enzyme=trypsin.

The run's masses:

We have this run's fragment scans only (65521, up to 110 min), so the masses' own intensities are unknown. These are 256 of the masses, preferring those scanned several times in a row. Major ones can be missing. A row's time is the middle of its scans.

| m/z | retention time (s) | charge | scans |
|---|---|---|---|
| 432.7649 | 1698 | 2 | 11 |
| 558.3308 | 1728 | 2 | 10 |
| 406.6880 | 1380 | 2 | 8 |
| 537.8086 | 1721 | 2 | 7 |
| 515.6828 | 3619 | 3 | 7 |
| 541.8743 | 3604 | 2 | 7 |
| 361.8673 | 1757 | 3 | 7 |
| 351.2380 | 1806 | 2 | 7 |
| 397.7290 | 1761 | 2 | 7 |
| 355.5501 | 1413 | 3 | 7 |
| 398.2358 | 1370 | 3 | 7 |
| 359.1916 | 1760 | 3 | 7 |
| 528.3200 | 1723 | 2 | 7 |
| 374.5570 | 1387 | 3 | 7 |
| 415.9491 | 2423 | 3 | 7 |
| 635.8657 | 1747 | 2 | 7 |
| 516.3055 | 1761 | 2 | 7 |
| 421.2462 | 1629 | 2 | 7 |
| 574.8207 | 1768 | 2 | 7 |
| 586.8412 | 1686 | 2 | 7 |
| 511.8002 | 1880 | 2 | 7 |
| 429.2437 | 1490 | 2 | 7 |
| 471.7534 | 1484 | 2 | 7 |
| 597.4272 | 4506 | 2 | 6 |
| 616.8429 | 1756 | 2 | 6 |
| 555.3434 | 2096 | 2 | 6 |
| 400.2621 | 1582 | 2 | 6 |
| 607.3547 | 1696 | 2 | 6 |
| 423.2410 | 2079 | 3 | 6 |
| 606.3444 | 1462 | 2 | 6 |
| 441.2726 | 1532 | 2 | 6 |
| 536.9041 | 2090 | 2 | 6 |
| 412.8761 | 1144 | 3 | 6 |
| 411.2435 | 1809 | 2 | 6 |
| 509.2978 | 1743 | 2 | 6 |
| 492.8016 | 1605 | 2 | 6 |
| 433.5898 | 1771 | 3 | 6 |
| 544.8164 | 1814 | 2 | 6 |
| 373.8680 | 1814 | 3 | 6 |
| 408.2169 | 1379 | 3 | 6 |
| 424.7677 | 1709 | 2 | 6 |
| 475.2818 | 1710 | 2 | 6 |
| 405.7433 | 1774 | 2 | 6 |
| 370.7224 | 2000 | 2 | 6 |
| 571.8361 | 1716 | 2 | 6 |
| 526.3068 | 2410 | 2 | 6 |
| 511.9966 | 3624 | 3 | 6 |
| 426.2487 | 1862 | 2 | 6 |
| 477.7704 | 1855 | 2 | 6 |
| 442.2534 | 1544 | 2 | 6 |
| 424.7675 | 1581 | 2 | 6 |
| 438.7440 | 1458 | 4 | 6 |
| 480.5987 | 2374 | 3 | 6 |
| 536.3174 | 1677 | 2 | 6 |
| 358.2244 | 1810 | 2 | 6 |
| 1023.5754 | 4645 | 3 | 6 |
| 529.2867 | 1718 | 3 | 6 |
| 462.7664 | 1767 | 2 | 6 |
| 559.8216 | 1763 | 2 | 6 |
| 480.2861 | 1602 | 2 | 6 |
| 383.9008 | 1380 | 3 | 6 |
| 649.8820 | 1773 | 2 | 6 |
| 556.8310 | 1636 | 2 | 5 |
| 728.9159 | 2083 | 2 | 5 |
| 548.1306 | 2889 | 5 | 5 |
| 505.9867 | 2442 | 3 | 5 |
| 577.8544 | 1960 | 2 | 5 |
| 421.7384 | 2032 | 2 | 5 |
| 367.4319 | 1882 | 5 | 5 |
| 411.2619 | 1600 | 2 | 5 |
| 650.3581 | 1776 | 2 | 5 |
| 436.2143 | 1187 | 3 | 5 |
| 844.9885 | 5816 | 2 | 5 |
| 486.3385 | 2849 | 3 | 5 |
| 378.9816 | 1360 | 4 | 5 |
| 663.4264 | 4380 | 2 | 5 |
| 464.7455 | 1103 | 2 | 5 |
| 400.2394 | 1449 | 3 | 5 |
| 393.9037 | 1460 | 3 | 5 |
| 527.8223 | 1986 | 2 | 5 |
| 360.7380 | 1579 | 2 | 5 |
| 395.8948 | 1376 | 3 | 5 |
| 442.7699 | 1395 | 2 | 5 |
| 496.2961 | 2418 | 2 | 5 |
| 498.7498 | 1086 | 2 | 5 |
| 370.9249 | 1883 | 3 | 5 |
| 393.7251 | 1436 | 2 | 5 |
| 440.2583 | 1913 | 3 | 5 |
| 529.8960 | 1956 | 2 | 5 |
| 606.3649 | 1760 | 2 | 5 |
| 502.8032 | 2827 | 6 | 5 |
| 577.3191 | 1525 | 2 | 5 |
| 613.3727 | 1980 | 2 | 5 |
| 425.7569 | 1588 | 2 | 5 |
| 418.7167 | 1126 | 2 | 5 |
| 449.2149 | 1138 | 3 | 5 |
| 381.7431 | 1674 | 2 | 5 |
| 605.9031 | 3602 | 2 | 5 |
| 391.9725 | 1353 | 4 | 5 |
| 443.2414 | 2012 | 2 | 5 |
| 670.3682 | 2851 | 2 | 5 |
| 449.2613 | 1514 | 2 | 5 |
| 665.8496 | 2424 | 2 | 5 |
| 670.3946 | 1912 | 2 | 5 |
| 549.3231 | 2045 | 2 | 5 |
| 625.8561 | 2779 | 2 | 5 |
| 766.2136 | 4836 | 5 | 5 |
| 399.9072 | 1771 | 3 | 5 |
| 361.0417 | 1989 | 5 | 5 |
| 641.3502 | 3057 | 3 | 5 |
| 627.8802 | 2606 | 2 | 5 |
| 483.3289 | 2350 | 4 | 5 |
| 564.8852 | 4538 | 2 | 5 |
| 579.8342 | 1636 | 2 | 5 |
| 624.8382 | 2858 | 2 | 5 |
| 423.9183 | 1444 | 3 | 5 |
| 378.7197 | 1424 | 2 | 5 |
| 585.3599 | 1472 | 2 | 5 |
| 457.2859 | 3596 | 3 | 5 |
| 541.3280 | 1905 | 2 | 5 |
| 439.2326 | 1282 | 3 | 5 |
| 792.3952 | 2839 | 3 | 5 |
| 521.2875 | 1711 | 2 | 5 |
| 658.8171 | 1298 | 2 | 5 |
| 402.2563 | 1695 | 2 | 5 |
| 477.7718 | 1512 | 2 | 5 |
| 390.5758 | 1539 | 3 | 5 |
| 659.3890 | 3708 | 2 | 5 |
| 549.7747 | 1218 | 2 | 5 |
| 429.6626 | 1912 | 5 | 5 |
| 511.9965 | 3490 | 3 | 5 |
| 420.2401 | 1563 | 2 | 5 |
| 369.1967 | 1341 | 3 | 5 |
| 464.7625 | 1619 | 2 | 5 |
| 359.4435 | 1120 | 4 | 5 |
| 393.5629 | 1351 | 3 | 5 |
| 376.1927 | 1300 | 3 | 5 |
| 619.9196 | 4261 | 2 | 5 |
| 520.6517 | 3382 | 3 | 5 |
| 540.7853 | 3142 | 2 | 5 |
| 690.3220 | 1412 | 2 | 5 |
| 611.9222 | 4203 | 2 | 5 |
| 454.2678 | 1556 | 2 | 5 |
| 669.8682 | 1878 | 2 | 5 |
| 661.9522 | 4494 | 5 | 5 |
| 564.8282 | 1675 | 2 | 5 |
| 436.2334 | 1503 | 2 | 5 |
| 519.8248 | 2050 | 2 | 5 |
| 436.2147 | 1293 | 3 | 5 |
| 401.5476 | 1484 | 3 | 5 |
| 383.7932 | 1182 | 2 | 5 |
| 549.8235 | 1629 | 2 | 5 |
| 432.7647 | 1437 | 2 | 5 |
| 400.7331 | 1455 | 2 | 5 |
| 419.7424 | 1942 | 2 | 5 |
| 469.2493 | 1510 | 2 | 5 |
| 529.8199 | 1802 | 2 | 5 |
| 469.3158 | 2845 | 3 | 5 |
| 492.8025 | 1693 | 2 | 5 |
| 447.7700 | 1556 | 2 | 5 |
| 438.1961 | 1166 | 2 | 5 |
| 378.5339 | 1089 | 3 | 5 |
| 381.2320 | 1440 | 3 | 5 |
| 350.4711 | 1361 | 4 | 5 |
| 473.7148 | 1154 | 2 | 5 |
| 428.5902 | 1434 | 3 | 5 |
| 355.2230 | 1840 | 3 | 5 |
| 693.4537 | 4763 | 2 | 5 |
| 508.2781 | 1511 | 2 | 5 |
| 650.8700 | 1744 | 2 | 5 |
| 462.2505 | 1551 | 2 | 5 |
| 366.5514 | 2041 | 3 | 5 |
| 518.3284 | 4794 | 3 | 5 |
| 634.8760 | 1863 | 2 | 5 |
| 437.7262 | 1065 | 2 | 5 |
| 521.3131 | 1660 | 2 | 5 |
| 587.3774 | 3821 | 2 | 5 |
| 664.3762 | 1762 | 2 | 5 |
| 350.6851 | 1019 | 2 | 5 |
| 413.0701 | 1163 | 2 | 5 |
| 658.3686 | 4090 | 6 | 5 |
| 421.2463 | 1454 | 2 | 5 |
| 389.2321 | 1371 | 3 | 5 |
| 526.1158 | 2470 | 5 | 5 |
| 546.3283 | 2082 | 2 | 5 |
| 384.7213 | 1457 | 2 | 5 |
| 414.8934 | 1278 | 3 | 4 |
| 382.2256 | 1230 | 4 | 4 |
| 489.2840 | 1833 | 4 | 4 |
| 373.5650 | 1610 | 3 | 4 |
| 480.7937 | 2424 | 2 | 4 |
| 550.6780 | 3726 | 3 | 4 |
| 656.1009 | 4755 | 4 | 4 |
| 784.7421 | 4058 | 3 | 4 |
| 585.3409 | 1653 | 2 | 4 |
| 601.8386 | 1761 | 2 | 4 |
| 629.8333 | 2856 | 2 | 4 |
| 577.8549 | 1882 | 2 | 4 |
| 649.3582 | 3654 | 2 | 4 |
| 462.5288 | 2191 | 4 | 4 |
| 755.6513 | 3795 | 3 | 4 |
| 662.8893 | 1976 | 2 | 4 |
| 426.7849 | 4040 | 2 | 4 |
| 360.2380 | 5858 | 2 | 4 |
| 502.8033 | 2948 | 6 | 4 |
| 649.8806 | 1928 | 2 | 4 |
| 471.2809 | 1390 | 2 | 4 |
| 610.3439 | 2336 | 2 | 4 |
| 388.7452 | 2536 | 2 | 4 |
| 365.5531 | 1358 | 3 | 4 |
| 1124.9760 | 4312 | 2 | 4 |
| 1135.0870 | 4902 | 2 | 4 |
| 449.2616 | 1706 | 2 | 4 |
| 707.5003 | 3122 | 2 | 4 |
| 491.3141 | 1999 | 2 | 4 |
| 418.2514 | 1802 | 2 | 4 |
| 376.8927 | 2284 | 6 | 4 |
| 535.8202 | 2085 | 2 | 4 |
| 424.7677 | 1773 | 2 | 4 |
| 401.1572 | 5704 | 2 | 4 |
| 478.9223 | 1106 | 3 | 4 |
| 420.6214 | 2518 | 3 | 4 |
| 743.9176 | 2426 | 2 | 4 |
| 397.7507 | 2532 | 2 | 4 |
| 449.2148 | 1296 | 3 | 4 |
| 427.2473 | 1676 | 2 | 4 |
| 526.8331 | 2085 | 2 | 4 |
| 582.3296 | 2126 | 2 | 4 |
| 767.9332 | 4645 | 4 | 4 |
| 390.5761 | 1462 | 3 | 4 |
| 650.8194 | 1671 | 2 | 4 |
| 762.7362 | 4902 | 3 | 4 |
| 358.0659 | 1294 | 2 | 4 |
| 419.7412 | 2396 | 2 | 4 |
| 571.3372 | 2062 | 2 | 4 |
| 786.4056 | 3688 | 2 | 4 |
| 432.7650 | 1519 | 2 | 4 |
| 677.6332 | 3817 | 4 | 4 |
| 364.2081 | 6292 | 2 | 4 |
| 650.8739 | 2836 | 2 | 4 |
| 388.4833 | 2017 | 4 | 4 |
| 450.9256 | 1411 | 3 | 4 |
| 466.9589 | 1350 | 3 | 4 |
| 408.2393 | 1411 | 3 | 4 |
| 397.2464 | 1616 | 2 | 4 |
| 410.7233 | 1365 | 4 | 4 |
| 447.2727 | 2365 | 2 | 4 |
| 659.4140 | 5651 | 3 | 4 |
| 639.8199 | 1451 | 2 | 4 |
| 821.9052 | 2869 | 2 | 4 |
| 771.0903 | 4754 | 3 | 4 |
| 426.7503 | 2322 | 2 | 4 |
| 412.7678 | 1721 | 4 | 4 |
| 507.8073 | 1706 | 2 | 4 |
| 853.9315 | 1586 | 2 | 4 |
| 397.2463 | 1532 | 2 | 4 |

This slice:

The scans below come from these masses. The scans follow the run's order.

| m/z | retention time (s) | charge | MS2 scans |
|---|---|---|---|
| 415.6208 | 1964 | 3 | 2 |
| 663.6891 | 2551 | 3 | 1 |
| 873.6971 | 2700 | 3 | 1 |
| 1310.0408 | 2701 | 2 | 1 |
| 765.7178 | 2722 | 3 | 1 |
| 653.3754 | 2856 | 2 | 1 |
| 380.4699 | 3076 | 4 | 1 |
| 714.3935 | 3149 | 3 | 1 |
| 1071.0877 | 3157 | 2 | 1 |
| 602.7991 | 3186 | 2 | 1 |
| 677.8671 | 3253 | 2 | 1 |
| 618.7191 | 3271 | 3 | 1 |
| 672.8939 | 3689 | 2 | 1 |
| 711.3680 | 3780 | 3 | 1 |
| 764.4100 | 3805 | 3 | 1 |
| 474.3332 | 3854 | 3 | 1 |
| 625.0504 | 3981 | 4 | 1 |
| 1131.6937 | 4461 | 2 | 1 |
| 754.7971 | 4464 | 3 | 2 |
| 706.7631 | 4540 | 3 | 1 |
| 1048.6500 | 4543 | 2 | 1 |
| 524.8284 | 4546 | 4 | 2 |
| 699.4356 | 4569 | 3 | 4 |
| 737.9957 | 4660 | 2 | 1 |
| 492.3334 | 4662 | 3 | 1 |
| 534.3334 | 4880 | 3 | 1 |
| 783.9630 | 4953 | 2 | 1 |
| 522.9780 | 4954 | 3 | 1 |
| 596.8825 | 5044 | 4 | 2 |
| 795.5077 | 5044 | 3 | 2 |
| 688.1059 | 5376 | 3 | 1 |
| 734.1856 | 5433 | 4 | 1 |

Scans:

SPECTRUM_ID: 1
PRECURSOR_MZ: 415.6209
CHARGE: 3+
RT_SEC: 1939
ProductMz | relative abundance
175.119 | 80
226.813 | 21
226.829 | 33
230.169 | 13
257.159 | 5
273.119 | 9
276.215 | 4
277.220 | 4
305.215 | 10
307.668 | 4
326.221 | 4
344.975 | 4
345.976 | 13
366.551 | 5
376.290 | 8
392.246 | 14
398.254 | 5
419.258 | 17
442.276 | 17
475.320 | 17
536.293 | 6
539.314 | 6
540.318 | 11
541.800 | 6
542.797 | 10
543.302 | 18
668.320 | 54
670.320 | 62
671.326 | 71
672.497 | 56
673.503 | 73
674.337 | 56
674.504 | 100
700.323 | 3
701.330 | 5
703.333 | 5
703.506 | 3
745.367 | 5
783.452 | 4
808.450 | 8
Ions assigned: none
First choice: no reliable match

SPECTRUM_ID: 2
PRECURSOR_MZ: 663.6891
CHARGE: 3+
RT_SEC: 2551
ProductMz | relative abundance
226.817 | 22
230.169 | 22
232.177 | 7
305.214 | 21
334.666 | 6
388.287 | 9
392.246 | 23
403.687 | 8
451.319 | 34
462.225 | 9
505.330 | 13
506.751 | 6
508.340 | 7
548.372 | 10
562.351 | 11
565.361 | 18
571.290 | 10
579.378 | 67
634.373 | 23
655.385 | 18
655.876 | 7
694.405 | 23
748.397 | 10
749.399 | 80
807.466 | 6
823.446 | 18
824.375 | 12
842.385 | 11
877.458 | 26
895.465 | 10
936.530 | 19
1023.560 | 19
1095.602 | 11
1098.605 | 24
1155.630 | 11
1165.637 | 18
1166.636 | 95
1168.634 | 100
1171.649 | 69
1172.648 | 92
Ions assigned: 451.32 y1, 508.34 y2, 565.36 y3, 807.47 y5, 842.39 b5, 824.38 b5-H2O, 877.46 b6-CH4SO, 305.21 intact tag
First choice: (tmtpro)-TM(ox)DSSVAAVNQGGK(tmtpro) (fairly confident, 90%)

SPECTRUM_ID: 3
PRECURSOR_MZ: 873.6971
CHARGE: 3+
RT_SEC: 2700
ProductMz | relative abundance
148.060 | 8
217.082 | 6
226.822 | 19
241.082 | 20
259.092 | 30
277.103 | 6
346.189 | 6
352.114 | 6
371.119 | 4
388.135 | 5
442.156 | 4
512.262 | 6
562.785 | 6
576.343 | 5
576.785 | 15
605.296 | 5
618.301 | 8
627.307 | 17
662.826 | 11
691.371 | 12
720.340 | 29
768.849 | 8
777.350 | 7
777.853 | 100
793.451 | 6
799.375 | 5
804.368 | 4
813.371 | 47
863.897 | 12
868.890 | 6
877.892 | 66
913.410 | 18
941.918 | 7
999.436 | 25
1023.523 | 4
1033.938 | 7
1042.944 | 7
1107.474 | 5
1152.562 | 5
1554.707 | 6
Ions assigned: 148.06 y1, 277.10 y2, 576.34 b2, 691.37 b3, 346.19 b3++, 1023.52 b6, 512.26 b6++, 1152.56 b7, 576.79 b7++, 627.31 b8++, 662.83 b9++, 720.34 b10++, 1554.71 b11, 777.85 b11++, 813.37 b12++, 877.89 b13++, 913.41 b14++, 941.92 b15++, 999.44 b16++, 1042.94 b17++, 1107.47 b18++, 259.09 y2-H2O, 388.14 y3-H2O, 618.30 b8-H2O++, 768.85 b11-H2O++, 804.37 b12-H2O++, 868.89 b13-H2O++, 1033.94 b17-H2O++, 217.08 SE internal
First choice: (tmtpro)-RDDFANETADDAEAGDSEEEE (confident, 99%)

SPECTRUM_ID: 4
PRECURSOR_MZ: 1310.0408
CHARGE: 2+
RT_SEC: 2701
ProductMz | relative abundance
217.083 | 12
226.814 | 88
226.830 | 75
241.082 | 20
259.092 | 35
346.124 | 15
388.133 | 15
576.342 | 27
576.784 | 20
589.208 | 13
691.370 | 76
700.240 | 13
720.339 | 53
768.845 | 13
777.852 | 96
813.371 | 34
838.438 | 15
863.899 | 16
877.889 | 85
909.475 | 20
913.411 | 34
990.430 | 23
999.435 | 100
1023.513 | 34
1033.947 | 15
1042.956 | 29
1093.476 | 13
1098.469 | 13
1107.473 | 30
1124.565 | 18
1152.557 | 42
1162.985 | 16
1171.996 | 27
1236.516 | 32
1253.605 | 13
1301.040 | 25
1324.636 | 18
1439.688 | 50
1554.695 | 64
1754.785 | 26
The same neutral mass as scan 3, in a different charge state and at about the same time. Recurring here: that scan's b11, b11++, b12++, b13++, b14++, b16++, b17++ and b18++.
Ions assigned: 576.34 b2, 691.37 b3, 838.44 b4, 909.48 b5, 1023.51 b6, 1152.56 b7, 1253.61 b8, 1324.64 b9, 720.34 b10++, 1554.70 b11, 777.85 b11++, 813.37 b12++, 1754.79 b13, 877.89 b13++, 913.41 b14++, 999.44 b16++, 1042.96 b17++, 1107.47 b18++, 1172.00 b19++, 1236.52 b20++, 259.09 y2-H2O, 388.13 y3-H2O, 768.85 b11-H2O++, 990.43 b16-H2O++, 1033.95 b17-H2O++, 1098.47 b18-H2O++, 1162.99 b19-H2O++, 1124.57 a7, 1301.04 p-H2O++, 217.08 SE internal, 346.12 SEE internal
First choice: (tmtpro)-RDDFANETADDAEAGDSEEEE (confident, 99%)

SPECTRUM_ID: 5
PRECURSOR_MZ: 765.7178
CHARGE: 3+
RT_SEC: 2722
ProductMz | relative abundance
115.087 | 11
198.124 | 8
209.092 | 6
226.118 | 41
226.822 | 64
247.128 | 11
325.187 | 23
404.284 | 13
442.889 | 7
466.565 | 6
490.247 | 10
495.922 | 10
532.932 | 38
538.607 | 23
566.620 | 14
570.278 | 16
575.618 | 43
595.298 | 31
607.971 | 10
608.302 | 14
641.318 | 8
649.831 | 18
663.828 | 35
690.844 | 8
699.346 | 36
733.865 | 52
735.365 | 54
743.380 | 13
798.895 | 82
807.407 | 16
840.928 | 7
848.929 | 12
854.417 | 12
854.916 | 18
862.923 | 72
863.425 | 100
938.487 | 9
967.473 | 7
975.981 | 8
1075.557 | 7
Ions assigned: 247.13 y2, 404.28 b1, 938.49 b6, 1075.56 b7, 595.30 b8++, 663.83 b9++, 699.35 b10++, 798.90 b12++, 862.92 b13++, 854.42 b13-NH3++, 325.19 PQV internal, 854.92 b13-NH3++ M+1, 863.43 b13++ M+1
First choice: (tmtpro)-VYAGNEHNHAAQQPQVLD (confident, 99%)

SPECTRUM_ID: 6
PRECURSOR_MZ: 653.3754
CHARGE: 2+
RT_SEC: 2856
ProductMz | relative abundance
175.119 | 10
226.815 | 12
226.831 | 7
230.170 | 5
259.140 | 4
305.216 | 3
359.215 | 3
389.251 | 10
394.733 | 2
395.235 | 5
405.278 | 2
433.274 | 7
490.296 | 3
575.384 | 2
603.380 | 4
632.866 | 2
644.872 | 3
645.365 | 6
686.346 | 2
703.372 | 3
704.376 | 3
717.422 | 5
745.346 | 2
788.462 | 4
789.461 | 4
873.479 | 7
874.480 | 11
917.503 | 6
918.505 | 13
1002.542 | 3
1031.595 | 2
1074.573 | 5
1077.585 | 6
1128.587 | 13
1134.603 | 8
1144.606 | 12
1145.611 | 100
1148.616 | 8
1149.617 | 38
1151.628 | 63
Ions assigned: 175.12 y1, 389.25 y3, 703.37 y6, 873.48 y8, 433.27 b1, 490.30 b2, 603.38 b3, 717.42 b4, 788.46 b5, 917.50 b6, 259.14 y2-NH3, 686.35 y6-NH3, 405.28 a1, 575.38 a3, 305.22 intact tag
First choice: (tmtpro)-QGLNAELTR (confident, 99%)

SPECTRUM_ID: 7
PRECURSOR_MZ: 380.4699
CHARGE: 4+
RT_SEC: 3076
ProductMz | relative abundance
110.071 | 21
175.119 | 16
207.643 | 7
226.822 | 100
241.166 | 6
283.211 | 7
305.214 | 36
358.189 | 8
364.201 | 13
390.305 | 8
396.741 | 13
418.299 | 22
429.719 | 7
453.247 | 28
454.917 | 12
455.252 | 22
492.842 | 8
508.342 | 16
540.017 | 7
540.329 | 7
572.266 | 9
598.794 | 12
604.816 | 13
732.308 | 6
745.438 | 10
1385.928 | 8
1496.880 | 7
Ions assigned: none
First choice: no reliable match

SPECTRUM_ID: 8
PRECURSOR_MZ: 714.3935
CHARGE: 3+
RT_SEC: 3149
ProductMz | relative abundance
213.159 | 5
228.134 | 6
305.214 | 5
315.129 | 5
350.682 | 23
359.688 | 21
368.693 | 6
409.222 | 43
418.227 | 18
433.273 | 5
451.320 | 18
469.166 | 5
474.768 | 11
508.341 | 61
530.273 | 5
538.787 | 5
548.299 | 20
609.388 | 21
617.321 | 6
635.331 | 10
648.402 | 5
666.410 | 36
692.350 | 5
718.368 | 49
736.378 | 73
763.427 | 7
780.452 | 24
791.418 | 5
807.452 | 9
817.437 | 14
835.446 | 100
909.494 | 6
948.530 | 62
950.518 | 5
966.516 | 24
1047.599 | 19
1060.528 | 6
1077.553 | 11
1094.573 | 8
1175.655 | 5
Ions assigned: 451.32 y1, 508.34 y2, 609.39 y3, 666.41 y4, 780.45 y5, 909.49 y6, 966.52 y7, 1094.57 y8, 433.27 b2, 548.30 b3, 635.33 b4, 736.38 b5, 835.45 b6, 948.53 b7, 1047.60 b8, 1175.66 b9, 648.40 y4-H2O, 763.43 y5-NH3, 1077.55 y8-NH3, 538.79 y8-H2O++, 617.32 b4-H2O, 718.37 b5-H2O, 817.44 b6-H2O, 807.45 a6, 213.16 VL internal, 228.13 VQ internal, 315.13 QGE internal, 305.21 intact tag
First choice: (tmtpro)-GADSTVLVQGENGTGK(tmtpro) (confident, 99%)

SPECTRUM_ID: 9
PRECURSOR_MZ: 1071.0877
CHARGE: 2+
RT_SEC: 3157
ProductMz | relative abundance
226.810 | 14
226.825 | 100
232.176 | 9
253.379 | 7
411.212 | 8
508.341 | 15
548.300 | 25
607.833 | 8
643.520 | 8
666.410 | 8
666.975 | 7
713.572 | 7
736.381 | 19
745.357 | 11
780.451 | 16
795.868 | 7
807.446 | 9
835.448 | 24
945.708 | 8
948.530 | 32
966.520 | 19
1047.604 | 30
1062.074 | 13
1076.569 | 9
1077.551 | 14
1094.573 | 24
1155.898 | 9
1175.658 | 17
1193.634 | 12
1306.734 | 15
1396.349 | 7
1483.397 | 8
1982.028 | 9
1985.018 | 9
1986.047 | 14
The same neutral mass as scan 8, at another charge and at about the same time. Recurring here: that scan's b7, b8, b9, y2, y4, y5, y7 and y8.
Ions assigned: 508.34 y2, 666.41 y4, 780.45 y5, 966.52 y7, 1094.57 y8, 1193.63 y9, 1306.73 y10, 548.30 b3, 736.38 b5, 835.45 b6, 948.53 b7, 1047.60 b8, 1175.66 b9, 1076.57 y8-H2O, 1077.55 y8-NH3, 1062.07 p-H2O++
First choice: (tmtpro)-GADSTVLVQGENGTGK(tmtpro) (confident, 99%)

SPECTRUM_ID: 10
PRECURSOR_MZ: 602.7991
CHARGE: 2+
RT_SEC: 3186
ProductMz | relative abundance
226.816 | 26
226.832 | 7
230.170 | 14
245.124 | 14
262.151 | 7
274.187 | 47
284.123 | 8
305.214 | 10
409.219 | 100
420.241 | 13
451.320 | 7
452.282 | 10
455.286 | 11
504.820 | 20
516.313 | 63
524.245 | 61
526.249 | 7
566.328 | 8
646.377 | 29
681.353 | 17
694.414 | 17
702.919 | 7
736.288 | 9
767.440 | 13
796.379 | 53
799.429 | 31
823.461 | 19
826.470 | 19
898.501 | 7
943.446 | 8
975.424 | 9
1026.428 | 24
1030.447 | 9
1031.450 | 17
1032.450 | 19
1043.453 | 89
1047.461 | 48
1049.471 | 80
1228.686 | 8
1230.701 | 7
Ions assigned: 262.15 y2, 409.22 y3, 524.25 y4, 452.28 b1, 566.33 b2, 681.35 b3, 796.38 b4, 943.45 b5, 245.12 y2-NH3, 736.29 y6-NH3, 305.21 intact tag
First choice: (tmtpro)-FNDDFSR (fairly confident, 95%)

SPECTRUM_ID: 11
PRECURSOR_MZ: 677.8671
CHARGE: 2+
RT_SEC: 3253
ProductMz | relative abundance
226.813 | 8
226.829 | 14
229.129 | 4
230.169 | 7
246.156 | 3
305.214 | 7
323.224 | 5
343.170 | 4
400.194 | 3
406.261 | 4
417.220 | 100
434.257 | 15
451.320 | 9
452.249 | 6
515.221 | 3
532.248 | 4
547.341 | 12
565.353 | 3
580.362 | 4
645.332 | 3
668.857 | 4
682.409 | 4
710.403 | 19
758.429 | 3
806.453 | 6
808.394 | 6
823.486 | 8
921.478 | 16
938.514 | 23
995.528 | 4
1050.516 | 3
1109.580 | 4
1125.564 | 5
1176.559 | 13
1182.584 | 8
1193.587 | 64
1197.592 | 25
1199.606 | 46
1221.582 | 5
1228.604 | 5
Ions assigned: 246.16 y2, 417.22 y4, 532.25 y5, 645.33 y6, 808.39 y7, 921.48 y8, 434.26 b1, 547.34 b2, 710.40 b3, 823.49 b4, 938.51 b5, 995.53 b6, 1109.58 b7, 229.13 y2-NH3, 343.17 y3-NH3, 400.19 y4-NH3, 515.22 y5-NH3, 406.26 a1, 682.41 a3, 668.86 p-H2O++, 305.21 intact tag
First choice: (tmtpro)-ELYLDGNAR (confident, 99%)

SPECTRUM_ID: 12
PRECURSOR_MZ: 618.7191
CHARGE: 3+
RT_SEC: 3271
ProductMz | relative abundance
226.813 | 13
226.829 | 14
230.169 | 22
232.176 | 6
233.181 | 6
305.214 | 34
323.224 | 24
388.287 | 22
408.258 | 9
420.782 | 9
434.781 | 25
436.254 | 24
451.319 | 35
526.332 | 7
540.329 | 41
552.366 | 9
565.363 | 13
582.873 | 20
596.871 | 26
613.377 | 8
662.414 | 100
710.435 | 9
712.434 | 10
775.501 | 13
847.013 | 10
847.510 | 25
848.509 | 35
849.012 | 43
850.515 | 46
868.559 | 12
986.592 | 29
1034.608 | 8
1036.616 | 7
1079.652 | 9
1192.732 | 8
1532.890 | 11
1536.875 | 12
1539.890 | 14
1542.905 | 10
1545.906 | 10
Ions assigned: 451.32 y1, 565.36 y2, 662.41 y3, 775.50 y4, 986.59 y6, 436.25 b1, 868.56 b2, 434.78 b2++, 1079.65 b4, 540.33 b4++, 1192.73 b5, 596.87 b5++, 408.26 a1, 305.21 intact tag
First choice: (tmtpro)-MK(tmtpro)PNLPNK(tmtpro) (confident, 99%)

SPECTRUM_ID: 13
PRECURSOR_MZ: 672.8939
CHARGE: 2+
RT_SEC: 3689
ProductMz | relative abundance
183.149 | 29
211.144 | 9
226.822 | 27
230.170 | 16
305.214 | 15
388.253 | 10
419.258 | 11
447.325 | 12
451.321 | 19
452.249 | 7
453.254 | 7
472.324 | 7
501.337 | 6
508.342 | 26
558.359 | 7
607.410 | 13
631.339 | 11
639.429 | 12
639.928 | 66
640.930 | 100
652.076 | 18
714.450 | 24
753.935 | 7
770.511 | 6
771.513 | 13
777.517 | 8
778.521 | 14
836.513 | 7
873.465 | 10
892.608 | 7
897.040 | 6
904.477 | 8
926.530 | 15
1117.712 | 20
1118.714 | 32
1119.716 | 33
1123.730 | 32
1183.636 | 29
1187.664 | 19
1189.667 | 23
Ions assigned: 472.32 y4, 714.45 y6, 926.53 y8, 419.26 b1, 631.34 b3, 873.47 b5, 305.21 intact tag
First choice: (tmtpro)-NPDIEIIAR (tentative, 40%)

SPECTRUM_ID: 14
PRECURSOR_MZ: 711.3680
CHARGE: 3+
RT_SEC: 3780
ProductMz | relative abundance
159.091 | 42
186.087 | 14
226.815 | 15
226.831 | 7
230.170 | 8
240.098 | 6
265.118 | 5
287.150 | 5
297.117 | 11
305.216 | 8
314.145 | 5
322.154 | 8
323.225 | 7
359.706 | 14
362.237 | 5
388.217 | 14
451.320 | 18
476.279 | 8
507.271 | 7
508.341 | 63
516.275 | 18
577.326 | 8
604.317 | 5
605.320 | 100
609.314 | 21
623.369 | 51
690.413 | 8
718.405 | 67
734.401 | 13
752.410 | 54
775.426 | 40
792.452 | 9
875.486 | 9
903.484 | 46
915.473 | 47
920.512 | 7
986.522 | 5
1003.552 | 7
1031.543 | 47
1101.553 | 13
Ions assigned: 451.32 y1, 508.34 y2, 623.37 y3, 752.41 y4, 915.47 y5, 1101.55 y6, 362.24 b1, 476.28 b3, 605.32 b4, 718.41 b5, 775.43 b6, 903.48 b7, 1031.54 b8, 734.40 y4-H2O, 577.33 a4, 690.41 a5, 875.49 a7, 1003.55 a8, 186.09 GQ internal, 314.15 GQQ internal, 159.09 immonium W, 305.22 intact tag
First choice: (tmtpro)-GGGELGQQWYEDGK(tmtpro) (confident, 99%)

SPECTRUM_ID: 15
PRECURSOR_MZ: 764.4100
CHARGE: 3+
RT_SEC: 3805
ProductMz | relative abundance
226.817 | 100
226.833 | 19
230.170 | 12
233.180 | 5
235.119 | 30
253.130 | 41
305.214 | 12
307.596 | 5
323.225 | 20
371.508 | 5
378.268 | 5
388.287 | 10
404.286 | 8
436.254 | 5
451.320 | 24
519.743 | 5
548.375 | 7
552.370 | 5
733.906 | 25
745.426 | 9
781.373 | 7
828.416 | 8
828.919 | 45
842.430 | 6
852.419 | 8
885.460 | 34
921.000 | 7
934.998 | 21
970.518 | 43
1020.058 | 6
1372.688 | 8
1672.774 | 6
Ions assigned: 253.13 y2, 436.25 b1, 781.37 b4, 852.42 b5, 828.92 b10++, 885.46 b11++, 935.00 b12++, 970.52 b13++, 1020.06 b14++, 235.12 y2-H2O, 305.21 intact tag
First choice: (tmtpro)-MTDEAGEDAK(tmtpro)LVAVPH (confident, 99%)

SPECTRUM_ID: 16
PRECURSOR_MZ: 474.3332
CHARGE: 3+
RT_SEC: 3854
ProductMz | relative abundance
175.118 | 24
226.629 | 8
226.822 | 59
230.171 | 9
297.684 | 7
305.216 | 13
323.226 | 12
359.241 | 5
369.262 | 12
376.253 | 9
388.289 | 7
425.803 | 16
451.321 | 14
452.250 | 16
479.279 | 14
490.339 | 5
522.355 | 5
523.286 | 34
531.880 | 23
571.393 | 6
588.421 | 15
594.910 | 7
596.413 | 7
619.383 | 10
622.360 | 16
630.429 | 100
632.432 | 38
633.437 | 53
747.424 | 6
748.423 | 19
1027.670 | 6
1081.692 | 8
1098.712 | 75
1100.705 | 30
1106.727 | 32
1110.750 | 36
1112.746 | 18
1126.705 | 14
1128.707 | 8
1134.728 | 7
Ions assigned: 175.12 y1, 359.24 y3, 571.39 y5, 369.26 b1++, 425.80 b2++, 531.88 b4++, 588.42 b5++, 305.22 intact tag
First choice: (tmtpro)-K(tmtpro)LVILAR (leaning, 65%)

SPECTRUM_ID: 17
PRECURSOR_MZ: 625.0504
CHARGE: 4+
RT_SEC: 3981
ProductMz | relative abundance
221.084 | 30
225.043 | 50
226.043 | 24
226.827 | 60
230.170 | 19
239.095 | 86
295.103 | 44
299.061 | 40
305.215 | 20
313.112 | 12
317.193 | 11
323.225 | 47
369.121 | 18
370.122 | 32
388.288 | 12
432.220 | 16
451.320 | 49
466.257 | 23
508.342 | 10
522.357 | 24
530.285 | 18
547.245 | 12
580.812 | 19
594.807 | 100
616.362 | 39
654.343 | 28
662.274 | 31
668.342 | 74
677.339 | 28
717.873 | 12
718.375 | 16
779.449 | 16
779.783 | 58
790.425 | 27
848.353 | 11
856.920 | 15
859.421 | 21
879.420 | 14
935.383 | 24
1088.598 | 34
Ions assigned: 317.19 y3, 432.22 y4, 547.25 y5, 662.27 y6, 848.35 y7, 935.38 y8, 466.26 b5++, 530.29 b7++, 594.81 b8++, 668.34 b9++, 717.87 b10++, 305.22 intact tag, 718.38 b10++ M+1
First choice: (tmtpro)-RAHFDAGEFVQSWDDDAAR (confident, 99%)

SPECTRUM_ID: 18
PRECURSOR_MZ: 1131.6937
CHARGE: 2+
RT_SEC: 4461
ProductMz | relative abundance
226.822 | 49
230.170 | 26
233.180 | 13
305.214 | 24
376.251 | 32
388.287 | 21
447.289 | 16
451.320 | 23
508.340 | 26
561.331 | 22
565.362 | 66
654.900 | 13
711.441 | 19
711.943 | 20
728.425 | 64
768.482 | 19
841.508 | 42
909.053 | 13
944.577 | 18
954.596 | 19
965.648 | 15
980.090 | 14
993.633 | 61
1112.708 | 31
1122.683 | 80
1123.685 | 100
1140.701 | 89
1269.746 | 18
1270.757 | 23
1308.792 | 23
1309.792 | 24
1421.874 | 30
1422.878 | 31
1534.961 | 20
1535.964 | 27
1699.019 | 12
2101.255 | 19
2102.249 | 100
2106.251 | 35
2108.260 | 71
Ions assigned: 451.32 y1, 508.34 y2, 565.36 y3, 728.43 y4, 841.51 y5, 954.60 y6, 1122.68 y8, 1269.75 y9, 376.25 b1, 447.29 b2, 561.33 b3, 993.63 b4, 1140.70 b5, 1308.79 b7, 654.90 b7++, 1421.87 b8, 711.44 b8++, 1534.96 b9, 1123.69 b5-NH3, 1112.71 a5, 305.21 intact tag, 711.94 b8++ M+1, 1270.76 y9 M+1, 1309.79 b7 M+1, 1422.88 b8 M+1, 1535.96 b9 M+1
First choice: (tmtpro)-AANK(tmtpro)FPAIIYGGK(tmtpro) (confident, 99%)

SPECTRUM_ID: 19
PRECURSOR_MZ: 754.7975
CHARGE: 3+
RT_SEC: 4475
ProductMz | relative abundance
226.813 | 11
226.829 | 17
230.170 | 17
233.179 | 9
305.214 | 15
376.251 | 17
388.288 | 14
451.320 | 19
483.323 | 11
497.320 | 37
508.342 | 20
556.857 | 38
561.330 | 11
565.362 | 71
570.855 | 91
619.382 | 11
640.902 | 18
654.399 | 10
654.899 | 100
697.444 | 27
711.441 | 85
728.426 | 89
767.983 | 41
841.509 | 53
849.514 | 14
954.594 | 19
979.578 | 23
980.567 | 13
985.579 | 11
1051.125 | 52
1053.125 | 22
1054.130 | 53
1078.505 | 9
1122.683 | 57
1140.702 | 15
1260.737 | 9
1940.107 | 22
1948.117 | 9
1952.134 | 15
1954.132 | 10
The same neutral mass as scan 18, in a different charge state and at about the same time. Recurring here: that scan's b8++, y1, y2, y3, y4, y5, y6 and y8.
Ions assigned: 451.32 y1, 508.34 y2, 565.36 y3, 728.43 y4, 841.51 y5, 954.59 y6, 1122.68 y8, 376.25 b1, 561.33 b3, 497.32 b4++, 1140.70 b5, 570.86 b5++, 619.38 b6++, 654.90 b7++, 711.44 b8++, 767.98 b9++, 849.51 b10++, 305.21 intact tag
First choice: (tmtpro)-AANK(tmtpro)FPAIIYGGK(tmtpro) (confident, 99%)

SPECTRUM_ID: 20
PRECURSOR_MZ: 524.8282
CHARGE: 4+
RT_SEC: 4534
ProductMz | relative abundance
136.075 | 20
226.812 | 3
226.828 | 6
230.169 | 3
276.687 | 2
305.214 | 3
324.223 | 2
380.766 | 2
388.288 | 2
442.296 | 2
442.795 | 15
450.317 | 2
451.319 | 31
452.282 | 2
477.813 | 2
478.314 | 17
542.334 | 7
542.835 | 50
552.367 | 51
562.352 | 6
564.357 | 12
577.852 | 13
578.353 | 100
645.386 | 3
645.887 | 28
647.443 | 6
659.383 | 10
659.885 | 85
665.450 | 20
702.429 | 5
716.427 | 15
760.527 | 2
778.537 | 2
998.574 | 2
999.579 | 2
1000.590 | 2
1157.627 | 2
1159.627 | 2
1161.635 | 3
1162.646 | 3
Ions assigned: 451.32 y1, 552.37 y2, 276.69 y2++, 665.45 y3, 778.54 y4, 452.28 b1, 442.80 b2++, 478.31 b3++, 542.84 b4++, 578.35 b5++, 659.89 b6++, 716.43 b7++, 647.44 y3-H2O, 324.22 y3-H2O++, 760.53 y4-H2O, 380.77 y4-H2O++, 136.08 immonium Y, 305.21 intact tag
First choice: (tmtpro)-FK(tmtpro)AEAYILTK(tmtpro) (confident, 99%)

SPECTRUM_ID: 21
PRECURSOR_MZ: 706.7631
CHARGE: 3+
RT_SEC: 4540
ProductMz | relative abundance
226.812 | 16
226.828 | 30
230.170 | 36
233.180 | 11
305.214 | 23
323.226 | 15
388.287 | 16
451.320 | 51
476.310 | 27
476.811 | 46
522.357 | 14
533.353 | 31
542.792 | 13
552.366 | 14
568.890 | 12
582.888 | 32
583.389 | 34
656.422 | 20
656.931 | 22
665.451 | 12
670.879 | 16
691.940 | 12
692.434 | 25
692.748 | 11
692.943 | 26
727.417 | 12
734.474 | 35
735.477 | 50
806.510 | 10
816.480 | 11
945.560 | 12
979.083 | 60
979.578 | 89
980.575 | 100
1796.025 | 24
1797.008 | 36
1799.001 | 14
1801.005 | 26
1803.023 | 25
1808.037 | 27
Ions assigned: 451.32 y1, 552.37 y2, 665.45 y3, 670.88 b6++, 727.42 b7++, 305.21 intact tag
First choice: (tmtpro)-FK(tmtpro)AEAYILTK(tmtpro) and a sodium ion in place of a proton (+21.982 Da), position not fixed by the fragments (tentative, 40%)

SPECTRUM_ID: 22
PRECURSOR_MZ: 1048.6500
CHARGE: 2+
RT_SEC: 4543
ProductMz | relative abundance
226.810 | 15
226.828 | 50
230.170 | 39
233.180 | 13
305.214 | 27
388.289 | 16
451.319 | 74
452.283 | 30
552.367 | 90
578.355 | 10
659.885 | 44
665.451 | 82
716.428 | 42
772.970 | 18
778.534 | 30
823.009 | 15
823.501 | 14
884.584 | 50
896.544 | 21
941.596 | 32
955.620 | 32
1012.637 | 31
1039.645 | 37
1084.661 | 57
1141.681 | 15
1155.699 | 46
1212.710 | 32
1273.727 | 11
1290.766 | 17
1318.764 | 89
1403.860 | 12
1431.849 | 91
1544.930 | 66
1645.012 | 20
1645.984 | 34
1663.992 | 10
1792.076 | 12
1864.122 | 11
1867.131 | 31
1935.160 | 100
Same neutral mass as scan 20, at another charge and at about the same time. Shared peaks include that scan's b1, b5++, b6++, b7++, y1, y2, y3 and y4.
Ions assigned: 451.32 y1, 552.37 y2, 665.45 y3, 778.53 y4, 941.60 y5, 1012.64 y6, 1141.68 y7, 1212.71 y8, 1645.01 y9, 823.01 y9++, 452.28 b1, 884.58 b2, 955.62 b3, 1084.66 b4, 1155.70 b5, 578.36 b5++, 1318.76 b6, 659.89 b6++, 1431.85 b7, 716.43 b7++, 1544.93 b8, 772.97 b8++, 1645.98 b9, 823.50 b9++, 1290.77 a6, 1403.86 a7, 1039.65 p-H2O++, 305.21 intact tag
First choice: (tmtpro)-FK(tmtpro)AEAYILTK(tmtpro) (confident, 99%)

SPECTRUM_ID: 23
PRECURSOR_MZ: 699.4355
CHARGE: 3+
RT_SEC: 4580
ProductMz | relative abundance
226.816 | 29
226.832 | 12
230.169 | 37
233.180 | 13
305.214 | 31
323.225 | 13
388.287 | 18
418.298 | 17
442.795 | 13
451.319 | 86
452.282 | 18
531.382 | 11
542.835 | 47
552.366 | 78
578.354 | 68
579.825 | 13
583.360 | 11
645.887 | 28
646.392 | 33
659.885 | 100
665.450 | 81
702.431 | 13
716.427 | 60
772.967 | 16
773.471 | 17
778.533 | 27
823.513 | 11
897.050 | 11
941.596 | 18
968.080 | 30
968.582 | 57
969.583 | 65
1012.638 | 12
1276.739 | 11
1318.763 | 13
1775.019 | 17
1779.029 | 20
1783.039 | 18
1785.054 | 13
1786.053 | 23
Same neutral mass as scan 22, in a different charge state. Shared peaks include that scan's b7++, b8++, y1, y2, y3, y4, y5 and y6.
Ions assigned: 451.32 y1, 552.37 y2, 665.45 y3, 778.53 y4, 941.60 y5, 1012.64 y6, 452.28 b1, 442.80 b2++, 542.84 b4++, 578.35 b5++, 1318.76 b6, 659.89 b6++, 716.43 b7++, 772.97 b8++, 305.21 intact tag, 773.47 b8++ M+1
First choice: (tmtpro)-FK(tmtpro)AEAYILTK(tmtpro) (confident, 99%)

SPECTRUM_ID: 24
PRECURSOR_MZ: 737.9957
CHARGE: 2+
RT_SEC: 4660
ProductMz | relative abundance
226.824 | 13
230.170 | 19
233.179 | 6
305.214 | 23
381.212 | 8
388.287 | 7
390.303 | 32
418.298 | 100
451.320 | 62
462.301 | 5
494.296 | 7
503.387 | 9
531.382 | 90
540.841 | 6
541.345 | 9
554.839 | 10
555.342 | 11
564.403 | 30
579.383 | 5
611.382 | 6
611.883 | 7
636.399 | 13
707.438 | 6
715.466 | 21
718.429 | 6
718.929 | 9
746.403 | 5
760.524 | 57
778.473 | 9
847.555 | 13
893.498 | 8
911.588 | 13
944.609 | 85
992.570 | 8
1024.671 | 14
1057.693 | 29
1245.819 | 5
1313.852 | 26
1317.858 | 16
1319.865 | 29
Ions assigned: 451.32 y1, 564.40 y2, 760.52 y4, 847.56 y5, 944.61 y6, 1057.69 y7, 418.30 b1, 531.38 b2, 715.47 b4, 911.59 b6, 1024.67 b7, 390.30 a1, 503.39 a2, 381.21 PSPV internal, 494.30 PSPVI internal, 305.21 intact tag
First choice: (tmtpro)-ILPSPVIK(tmtpro) (confident, 99%)
Likely also present: (tmtpro)-K(tmtpro)WWIVDAAGQK(tmtpro) (3+), giving 636.40 y3, 707.44 y4, 778.47 y5, 893.50 y6, 992.57 y7

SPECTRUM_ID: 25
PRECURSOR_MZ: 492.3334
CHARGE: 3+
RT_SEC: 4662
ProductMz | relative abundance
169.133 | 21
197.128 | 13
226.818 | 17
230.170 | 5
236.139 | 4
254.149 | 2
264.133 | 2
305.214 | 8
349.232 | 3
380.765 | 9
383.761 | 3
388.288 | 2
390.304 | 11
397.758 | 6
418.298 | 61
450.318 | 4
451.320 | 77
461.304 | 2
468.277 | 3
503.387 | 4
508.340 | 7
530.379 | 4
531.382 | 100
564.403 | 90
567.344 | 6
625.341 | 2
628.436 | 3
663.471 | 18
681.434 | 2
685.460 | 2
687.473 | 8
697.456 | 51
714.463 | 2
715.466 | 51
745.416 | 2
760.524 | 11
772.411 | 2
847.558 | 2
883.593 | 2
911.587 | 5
Same neutral mass as scan 24, in a different charge state and at about the same time. Shared peaks include that scan's b1, b2, b4, b6, y1, y2, y4 and y5.
Ions assigned: 451.32 y1, 564.40 y2, 663.47 y3, 760.52 y4, 380.77 y4++, 847.56 y5, 418.30 b1, 531.38 b2, 628.44 b3, 715.47 b4, 911.59 b6, 697.46 b4-H2O, 390.30 a1, 503.39 a2, 687.47 a4, 883.59 a6, 169.13 PV-CO internal, 197.13 PV internal, 305.21 intact tag
First choice: (tmtpro)-ILPSPVIK(tmtpro) (confident, 99%)

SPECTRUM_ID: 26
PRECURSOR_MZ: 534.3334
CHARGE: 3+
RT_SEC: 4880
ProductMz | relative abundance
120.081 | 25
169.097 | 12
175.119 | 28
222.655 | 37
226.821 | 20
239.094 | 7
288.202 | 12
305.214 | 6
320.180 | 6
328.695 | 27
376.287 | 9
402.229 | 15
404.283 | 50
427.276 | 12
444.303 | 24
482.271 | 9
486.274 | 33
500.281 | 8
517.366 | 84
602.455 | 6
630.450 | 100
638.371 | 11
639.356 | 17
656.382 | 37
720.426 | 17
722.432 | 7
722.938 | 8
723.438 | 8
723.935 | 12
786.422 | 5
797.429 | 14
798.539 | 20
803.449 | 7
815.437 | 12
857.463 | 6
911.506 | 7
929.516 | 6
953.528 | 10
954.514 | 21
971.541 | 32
Ions assigned: 175.12 y1, 444.30 y3, 222.66 y3++, 656.38 y5, 328.70 y5++, 803.45 y6, 402.23 y6++, 971.54 y8, 486.27 y8++, 404.28 b1, 517.37 b2, 630.45 b3, 798.54 b5, 427.28 y3-NH3, 638.37 y5-H2O, 639.36 y5-NH3, 320.18 y5-NH3++, 786.42 y6-NH3, 857.46 y7-NH3, 953.53 y8-H2O, 954.51 y8-NH3, 376.29 a1, 602.46 a3, 169.10 PA internal, 482.27 PDIR internal, 120.08 immonium F, 305.21 intact tag
First choice: (tmtpro)-VLLPAFPDIRR (confident, 99%)

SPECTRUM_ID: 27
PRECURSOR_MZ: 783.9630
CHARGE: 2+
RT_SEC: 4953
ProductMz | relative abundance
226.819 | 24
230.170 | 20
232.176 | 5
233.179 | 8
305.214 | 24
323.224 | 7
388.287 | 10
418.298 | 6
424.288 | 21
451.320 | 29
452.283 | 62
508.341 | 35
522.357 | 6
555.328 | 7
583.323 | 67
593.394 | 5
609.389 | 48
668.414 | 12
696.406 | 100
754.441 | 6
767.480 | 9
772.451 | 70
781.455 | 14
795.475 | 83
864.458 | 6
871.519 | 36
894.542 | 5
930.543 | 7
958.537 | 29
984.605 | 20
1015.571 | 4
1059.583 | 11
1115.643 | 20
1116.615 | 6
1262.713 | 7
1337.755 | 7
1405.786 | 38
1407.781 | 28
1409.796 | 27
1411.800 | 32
Ions assigned: 451.32 y1, 508.34 y2, 609.39 y3, 772.45 y4, 871.52 y5, 984.61 y6, 1115.64 y7, 452.28 b1, 583.32 b2, 696.41 b3, 795.48 b4, 958.54 b5, 1059.58 b6, 1116.62 b7, 754.44 y4-H2O, 424.29 a1, 555.33 a2, 668.41 a3, 767.48 a4, 930.54 a5, 305.21 intact tag
First choice: (tmtpro)-FMLVYTGK(tmtpro) (confident, 99%)
Likely also present: (tmtpro)-M(ox)NIGQILETHLGMAAK(tmtpro) (3+), giving 522.36 y2, 593.39 y3, 781.46 y5, 864.46 b5, 894.54 y6

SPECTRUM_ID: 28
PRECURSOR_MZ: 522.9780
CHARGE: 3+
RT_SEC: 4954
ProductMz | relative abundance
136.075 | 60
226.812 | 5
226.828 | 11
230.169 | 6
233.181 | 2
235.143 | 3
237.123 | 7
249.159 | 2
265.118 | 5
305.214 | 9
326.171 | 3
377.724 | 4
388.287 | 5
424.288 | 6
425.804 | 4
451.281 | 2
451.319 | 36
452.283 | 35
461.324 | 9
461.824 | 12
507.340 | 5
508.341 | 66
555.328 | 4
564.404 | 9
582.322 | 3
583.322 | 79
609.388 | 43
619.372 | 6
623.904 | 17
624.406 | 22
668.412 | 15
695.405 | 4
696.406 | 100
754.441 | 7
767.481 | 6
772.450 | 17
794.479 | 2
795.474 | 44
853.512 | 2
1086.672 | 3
The same neutral mass as scan 27, in a different charge state and at about the same time. Recurring here: scan 27's b1, b2, b3, b4, y1, y2, y3 and y4.
Ions assigned: 451.32 y1, 508.34 y2, 609.39 y3, 772.45 y4, 452.28 b1, 583.32 b2, 696.41 b3, 795.47 b4, 754.44 y4-H2O, 377.72 y4-H2O++, 853.51 y5-H2O, 424.29 a1, 555.33 a2, 668.41 a3, 767.48 a4, 237.12 YT-CO internal, 265.12 YT internal, 136.08 immonium Y, 305.21 intact tag
First choice: (tmtpro)-FMLVYTGK(tmtpro) (confident, 99%)

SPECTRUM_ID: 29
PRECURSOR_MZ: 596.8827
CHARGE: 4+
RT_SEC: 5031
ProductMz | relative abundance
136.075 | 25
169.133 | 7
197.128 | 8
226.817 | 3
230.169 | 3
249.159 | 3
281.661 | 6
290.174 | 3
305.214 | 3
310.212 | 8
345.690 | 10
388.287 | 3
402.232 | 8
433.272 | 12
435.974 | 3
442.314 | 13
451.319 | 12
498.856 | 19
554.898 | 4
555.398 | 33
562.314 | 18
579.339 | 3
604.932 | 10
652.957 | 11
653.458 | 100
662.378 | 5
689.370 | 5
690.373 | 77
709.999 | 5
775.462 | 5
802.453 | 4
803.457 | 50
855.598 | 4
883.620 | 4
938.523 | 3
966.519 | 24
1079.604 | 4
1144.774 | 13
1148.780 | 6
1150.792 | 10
Ions assigned: 451.32 y1, 883.62 y2, 442.31 y2++, 498.86 y3++, 555.40 y4++, 604.93 y5++, 653.46 y6++, 435.97 y6+++, 710.00 y7++, 433.27 b2, 562.31 b3, 690.37 b4, 803.46 b5, 966.52 b6, 1079.60 b7, 662.38 a4, 775.46 a5, 938.52 a6, 169.13 PV-CO internal, 197.13 PV internal, 310.21 IPV internal, 855.60 PVLIK(tmtpro) internal, 136.08 immonium Y, 305.21 intact tag
First choice: (tmtpro)-GAEQIYIPVLIK(tmtpro)K(tmtpro) (confident, 99%)

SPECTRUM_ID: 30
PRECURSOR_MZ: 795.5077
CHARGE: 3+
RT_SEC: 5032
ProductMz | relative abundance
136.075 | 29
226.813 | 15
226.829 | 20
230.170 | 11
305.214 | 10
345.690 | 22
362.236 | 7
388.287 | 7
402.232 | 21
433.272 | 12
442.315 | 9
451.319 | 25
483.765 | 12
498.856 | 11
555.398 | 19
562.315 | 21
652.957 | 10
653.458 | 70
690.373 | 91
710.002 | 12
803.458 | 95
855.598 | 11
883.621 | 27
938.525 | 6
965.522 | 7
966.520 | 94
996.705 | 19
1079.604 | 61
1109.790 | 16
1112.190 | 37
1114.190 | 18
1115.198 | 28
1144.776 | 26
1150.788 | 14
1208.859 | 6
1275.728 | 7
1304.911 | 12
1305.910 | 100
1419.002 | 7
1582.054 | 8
Same neutral mass as scan 29, at another charge and at about the same time. Shared peaks include that scan's b7, y1, y2, y2++, y3++, y4++, y6++ and y7++.
Ions assigned: 451.32 y1, 883.62 y2, 442.32 y2++, 996.71 y3, 498.86 y3++, 1109.79 y4, 555.40 y4++, 1208.86 y5, 1305.91 y6, 653.46 y6++, 1419.00 y7, 710.00 y7++, 1582.05 y8, 362.24 b1, 433.27 b2, 562.32 b3, 690.37 b4, 803.46 b5, 966.52 b6, 1079.60 b7, 1275.73 b9, 938.53 a6, 855.60 PVLIK(tmtpro) internal, 136.08 immonium Y, 305.21 intact tag
First choice: (tmtpro)-GAEQIYIPVLIK(tmtpro)K(tmtpro) (confident, 99%)

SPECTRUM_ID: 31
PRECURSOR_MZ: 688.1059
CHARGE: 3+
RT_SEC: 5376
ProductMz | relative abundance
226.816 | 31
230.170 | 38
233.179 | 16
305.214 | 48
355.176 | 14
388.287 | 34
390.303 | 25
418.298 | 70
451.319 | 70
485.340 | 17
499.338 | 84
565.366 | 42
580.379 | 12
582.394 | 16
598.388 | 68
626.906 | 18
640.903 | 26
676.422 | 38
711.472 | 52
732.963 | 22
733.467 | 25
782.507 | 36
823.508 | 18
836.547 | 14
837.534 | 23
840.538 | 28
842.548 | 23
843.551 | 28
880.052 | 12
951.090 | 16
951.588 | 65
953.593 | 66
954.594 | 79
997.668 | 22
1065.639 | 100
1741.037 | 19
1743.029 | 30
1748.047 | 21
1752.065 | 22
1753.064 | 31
Ions assigned: 451.32 y1, 598.39 y2, 711.47 y3, 782.51 y4, 1065.64 y6, 418.30 b1, 565.37 b2, 997.67 b3, 499.34 b3++, 640.90 b5++, 676.42 b6++, 732.96 b7++, 580.38 y2-H2O, 390.30 a1, 355.18 PWA internal, 305.21 intact tag, 733.47 b7++ M+1
First choice: (tmtpro)-LFK(tmtpro)PWALFK(tmtpro) (leaning, 75%); or (tmtpro)-LFK(tmtpro)PWAIFK(tmtpro) (doubtful, 25%)

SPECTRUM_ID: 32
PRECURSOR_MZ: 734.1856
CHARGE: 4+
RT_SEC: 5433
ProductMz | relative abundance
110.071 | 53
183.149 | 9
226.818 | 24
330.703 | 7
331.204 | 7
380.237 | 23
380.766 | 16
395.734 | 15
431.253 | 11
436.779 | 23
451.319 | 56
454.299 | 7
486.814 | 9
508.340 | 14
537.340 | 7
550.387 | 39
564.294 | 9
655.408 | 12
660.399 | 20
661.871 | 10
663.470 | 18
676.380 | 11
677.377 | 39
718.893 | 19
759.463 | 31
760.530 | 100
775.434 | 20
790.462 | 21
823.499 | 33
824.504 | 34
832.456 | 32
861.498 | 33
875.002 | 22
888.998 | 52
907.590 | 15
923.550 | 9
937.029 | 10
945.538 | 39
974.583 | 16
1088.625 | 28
Ions assigned: 451.32 y1, 550.39 y2, 663.47 y3, 760.53 y4, 380.77 y4++, 907.59 y5, 454.30 y5++, 923.55 y14++, 564.29 b3, 677.38 b4, 790.46 b5, 861.50 b6, 974.58 b7, 1088.63 b8, 661.87 b10++, 718.89 b11++, 775.43 b12++, 832.46 b14++, 889.00 b15++, 945.54 b16++, 676.38 b17+++, 937.03 b16-NH3++, 110.07 immonium H
First choice: (tmtpro)-DGSLLALNPHNLGGLLHFPLVK(tmtpro) (confident, 99%)
Likely also present: (tmtpro)-NVAAVIVTATMPAFGK(tmtpro) (3+), giving 508.34 y2, 655.41 y3, 660.40 b4, 759.46 b5, 823.50 y5

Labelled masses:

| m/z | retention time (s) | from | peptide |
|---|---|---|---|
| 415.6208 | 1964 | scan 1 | unknown |
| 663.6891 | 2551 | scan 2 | (tmtpro)-TM(ox)DSSVAAVNQGGK(tmtpro) |
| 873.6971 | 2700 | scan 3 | (tmtpro)-RDDFANETADDAEAGDSEEEE |
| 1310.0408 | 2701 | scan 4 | (tmtpro)-RDDFANETADDAEAGDSEEEE |
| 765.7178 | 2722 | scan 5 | (tmtpro)-VYAGNEHNHAAQQPQVLD |
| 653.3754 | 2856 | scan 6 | (tmtpro)-QGLNAELTR |
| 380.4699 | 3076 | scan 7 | unknown |
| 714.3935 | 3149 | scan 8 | (tmtpro)-GADSTVLVQGENGTGK(tmtpro) |
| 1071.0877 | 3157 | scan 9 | (tmtpro)-GADSTVLVQGENGTGK(tmtpro) |
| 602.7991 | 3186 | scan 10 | (tmtpro)-FNDDFSR |
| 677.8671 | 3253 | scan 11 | (tmtpro)-ELYLDGNAR |
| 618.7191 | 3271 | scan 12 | (tmtpro)-MK(tmtpro)PNLPNK(tmtpro) |
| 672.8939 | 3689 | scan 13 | (tmtpro)-NPDIEIIAR (only a guess) |
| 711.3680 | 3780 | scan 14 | (tmtpro)-GGGELGQQWYEDGK(tmtpro) |
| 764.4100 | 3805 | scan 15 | (tmtpro)-MTDEAGEDAK(tmtpro)LVAVPH |
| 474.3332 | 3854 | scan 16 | (tmtpro)-K(tmtpro)LVILAR (uncertain) |
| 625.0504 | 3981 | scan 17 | (tmtpro)-RAHFDAGEFVQSWDDDAAR |
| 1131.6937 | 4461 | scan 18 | (tmtpro)-AANK(tmtpro)FPAIIYGGK(tmtpro) |
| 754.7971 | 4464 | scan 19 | (tmtpro)-AANK(tmtpro)FPAIIYGGK(tmtpro) |
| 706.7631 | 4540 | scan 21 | (tmtpro)-FK(tmtpro)AEAYILTK(tmtpro) + a sodium ion in place of a proton (+21.982 Da) (site open) (only a guess) |
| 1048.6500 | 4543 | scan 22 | (tmtpro)-FK(tmtpro)AEAYILTK(tmtpro) |
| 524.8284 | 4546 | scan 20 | (tmtpro)-FK(tmtpro)AEAYILTK(tmtpro) |
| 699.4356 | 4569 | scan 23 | (tmtpro)-FK(tmtpro)AEAYILTK(tmtpro) |
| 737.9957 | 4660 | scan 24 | (tmtpro)-ILPSPVIK(tmtpro) |
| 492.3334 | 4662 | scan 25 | (tmtpro)-ILPSPVIK(tmtpro) |
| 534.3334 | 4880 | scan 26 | (tmtpro)-VLLPAFPDIRR |
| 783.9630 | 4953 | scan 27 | (tmtpro)-FMLVYTGK(tmtpro) |
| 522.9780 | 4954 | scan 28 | (tmtpro)-FMLVYTGK(tmtpro) |
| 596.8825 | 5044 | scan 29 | (tmtpro)-GAEQIYIPVLIK(tmtpro)K(tmtpro) |
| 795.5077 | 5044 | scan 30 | (tmtpro)-GAEQIYIPVLIK(tmtpro)K(tmtpro) |
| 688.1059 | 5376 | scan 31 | (tmtpro)-LFK(tmtpro)PWALFK(tmtpro) (I or L uncertain) |
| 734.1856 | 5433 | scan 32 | (tmtpro)-DGSLLALNPHNLGGLLHFPLVK(tmtpro) |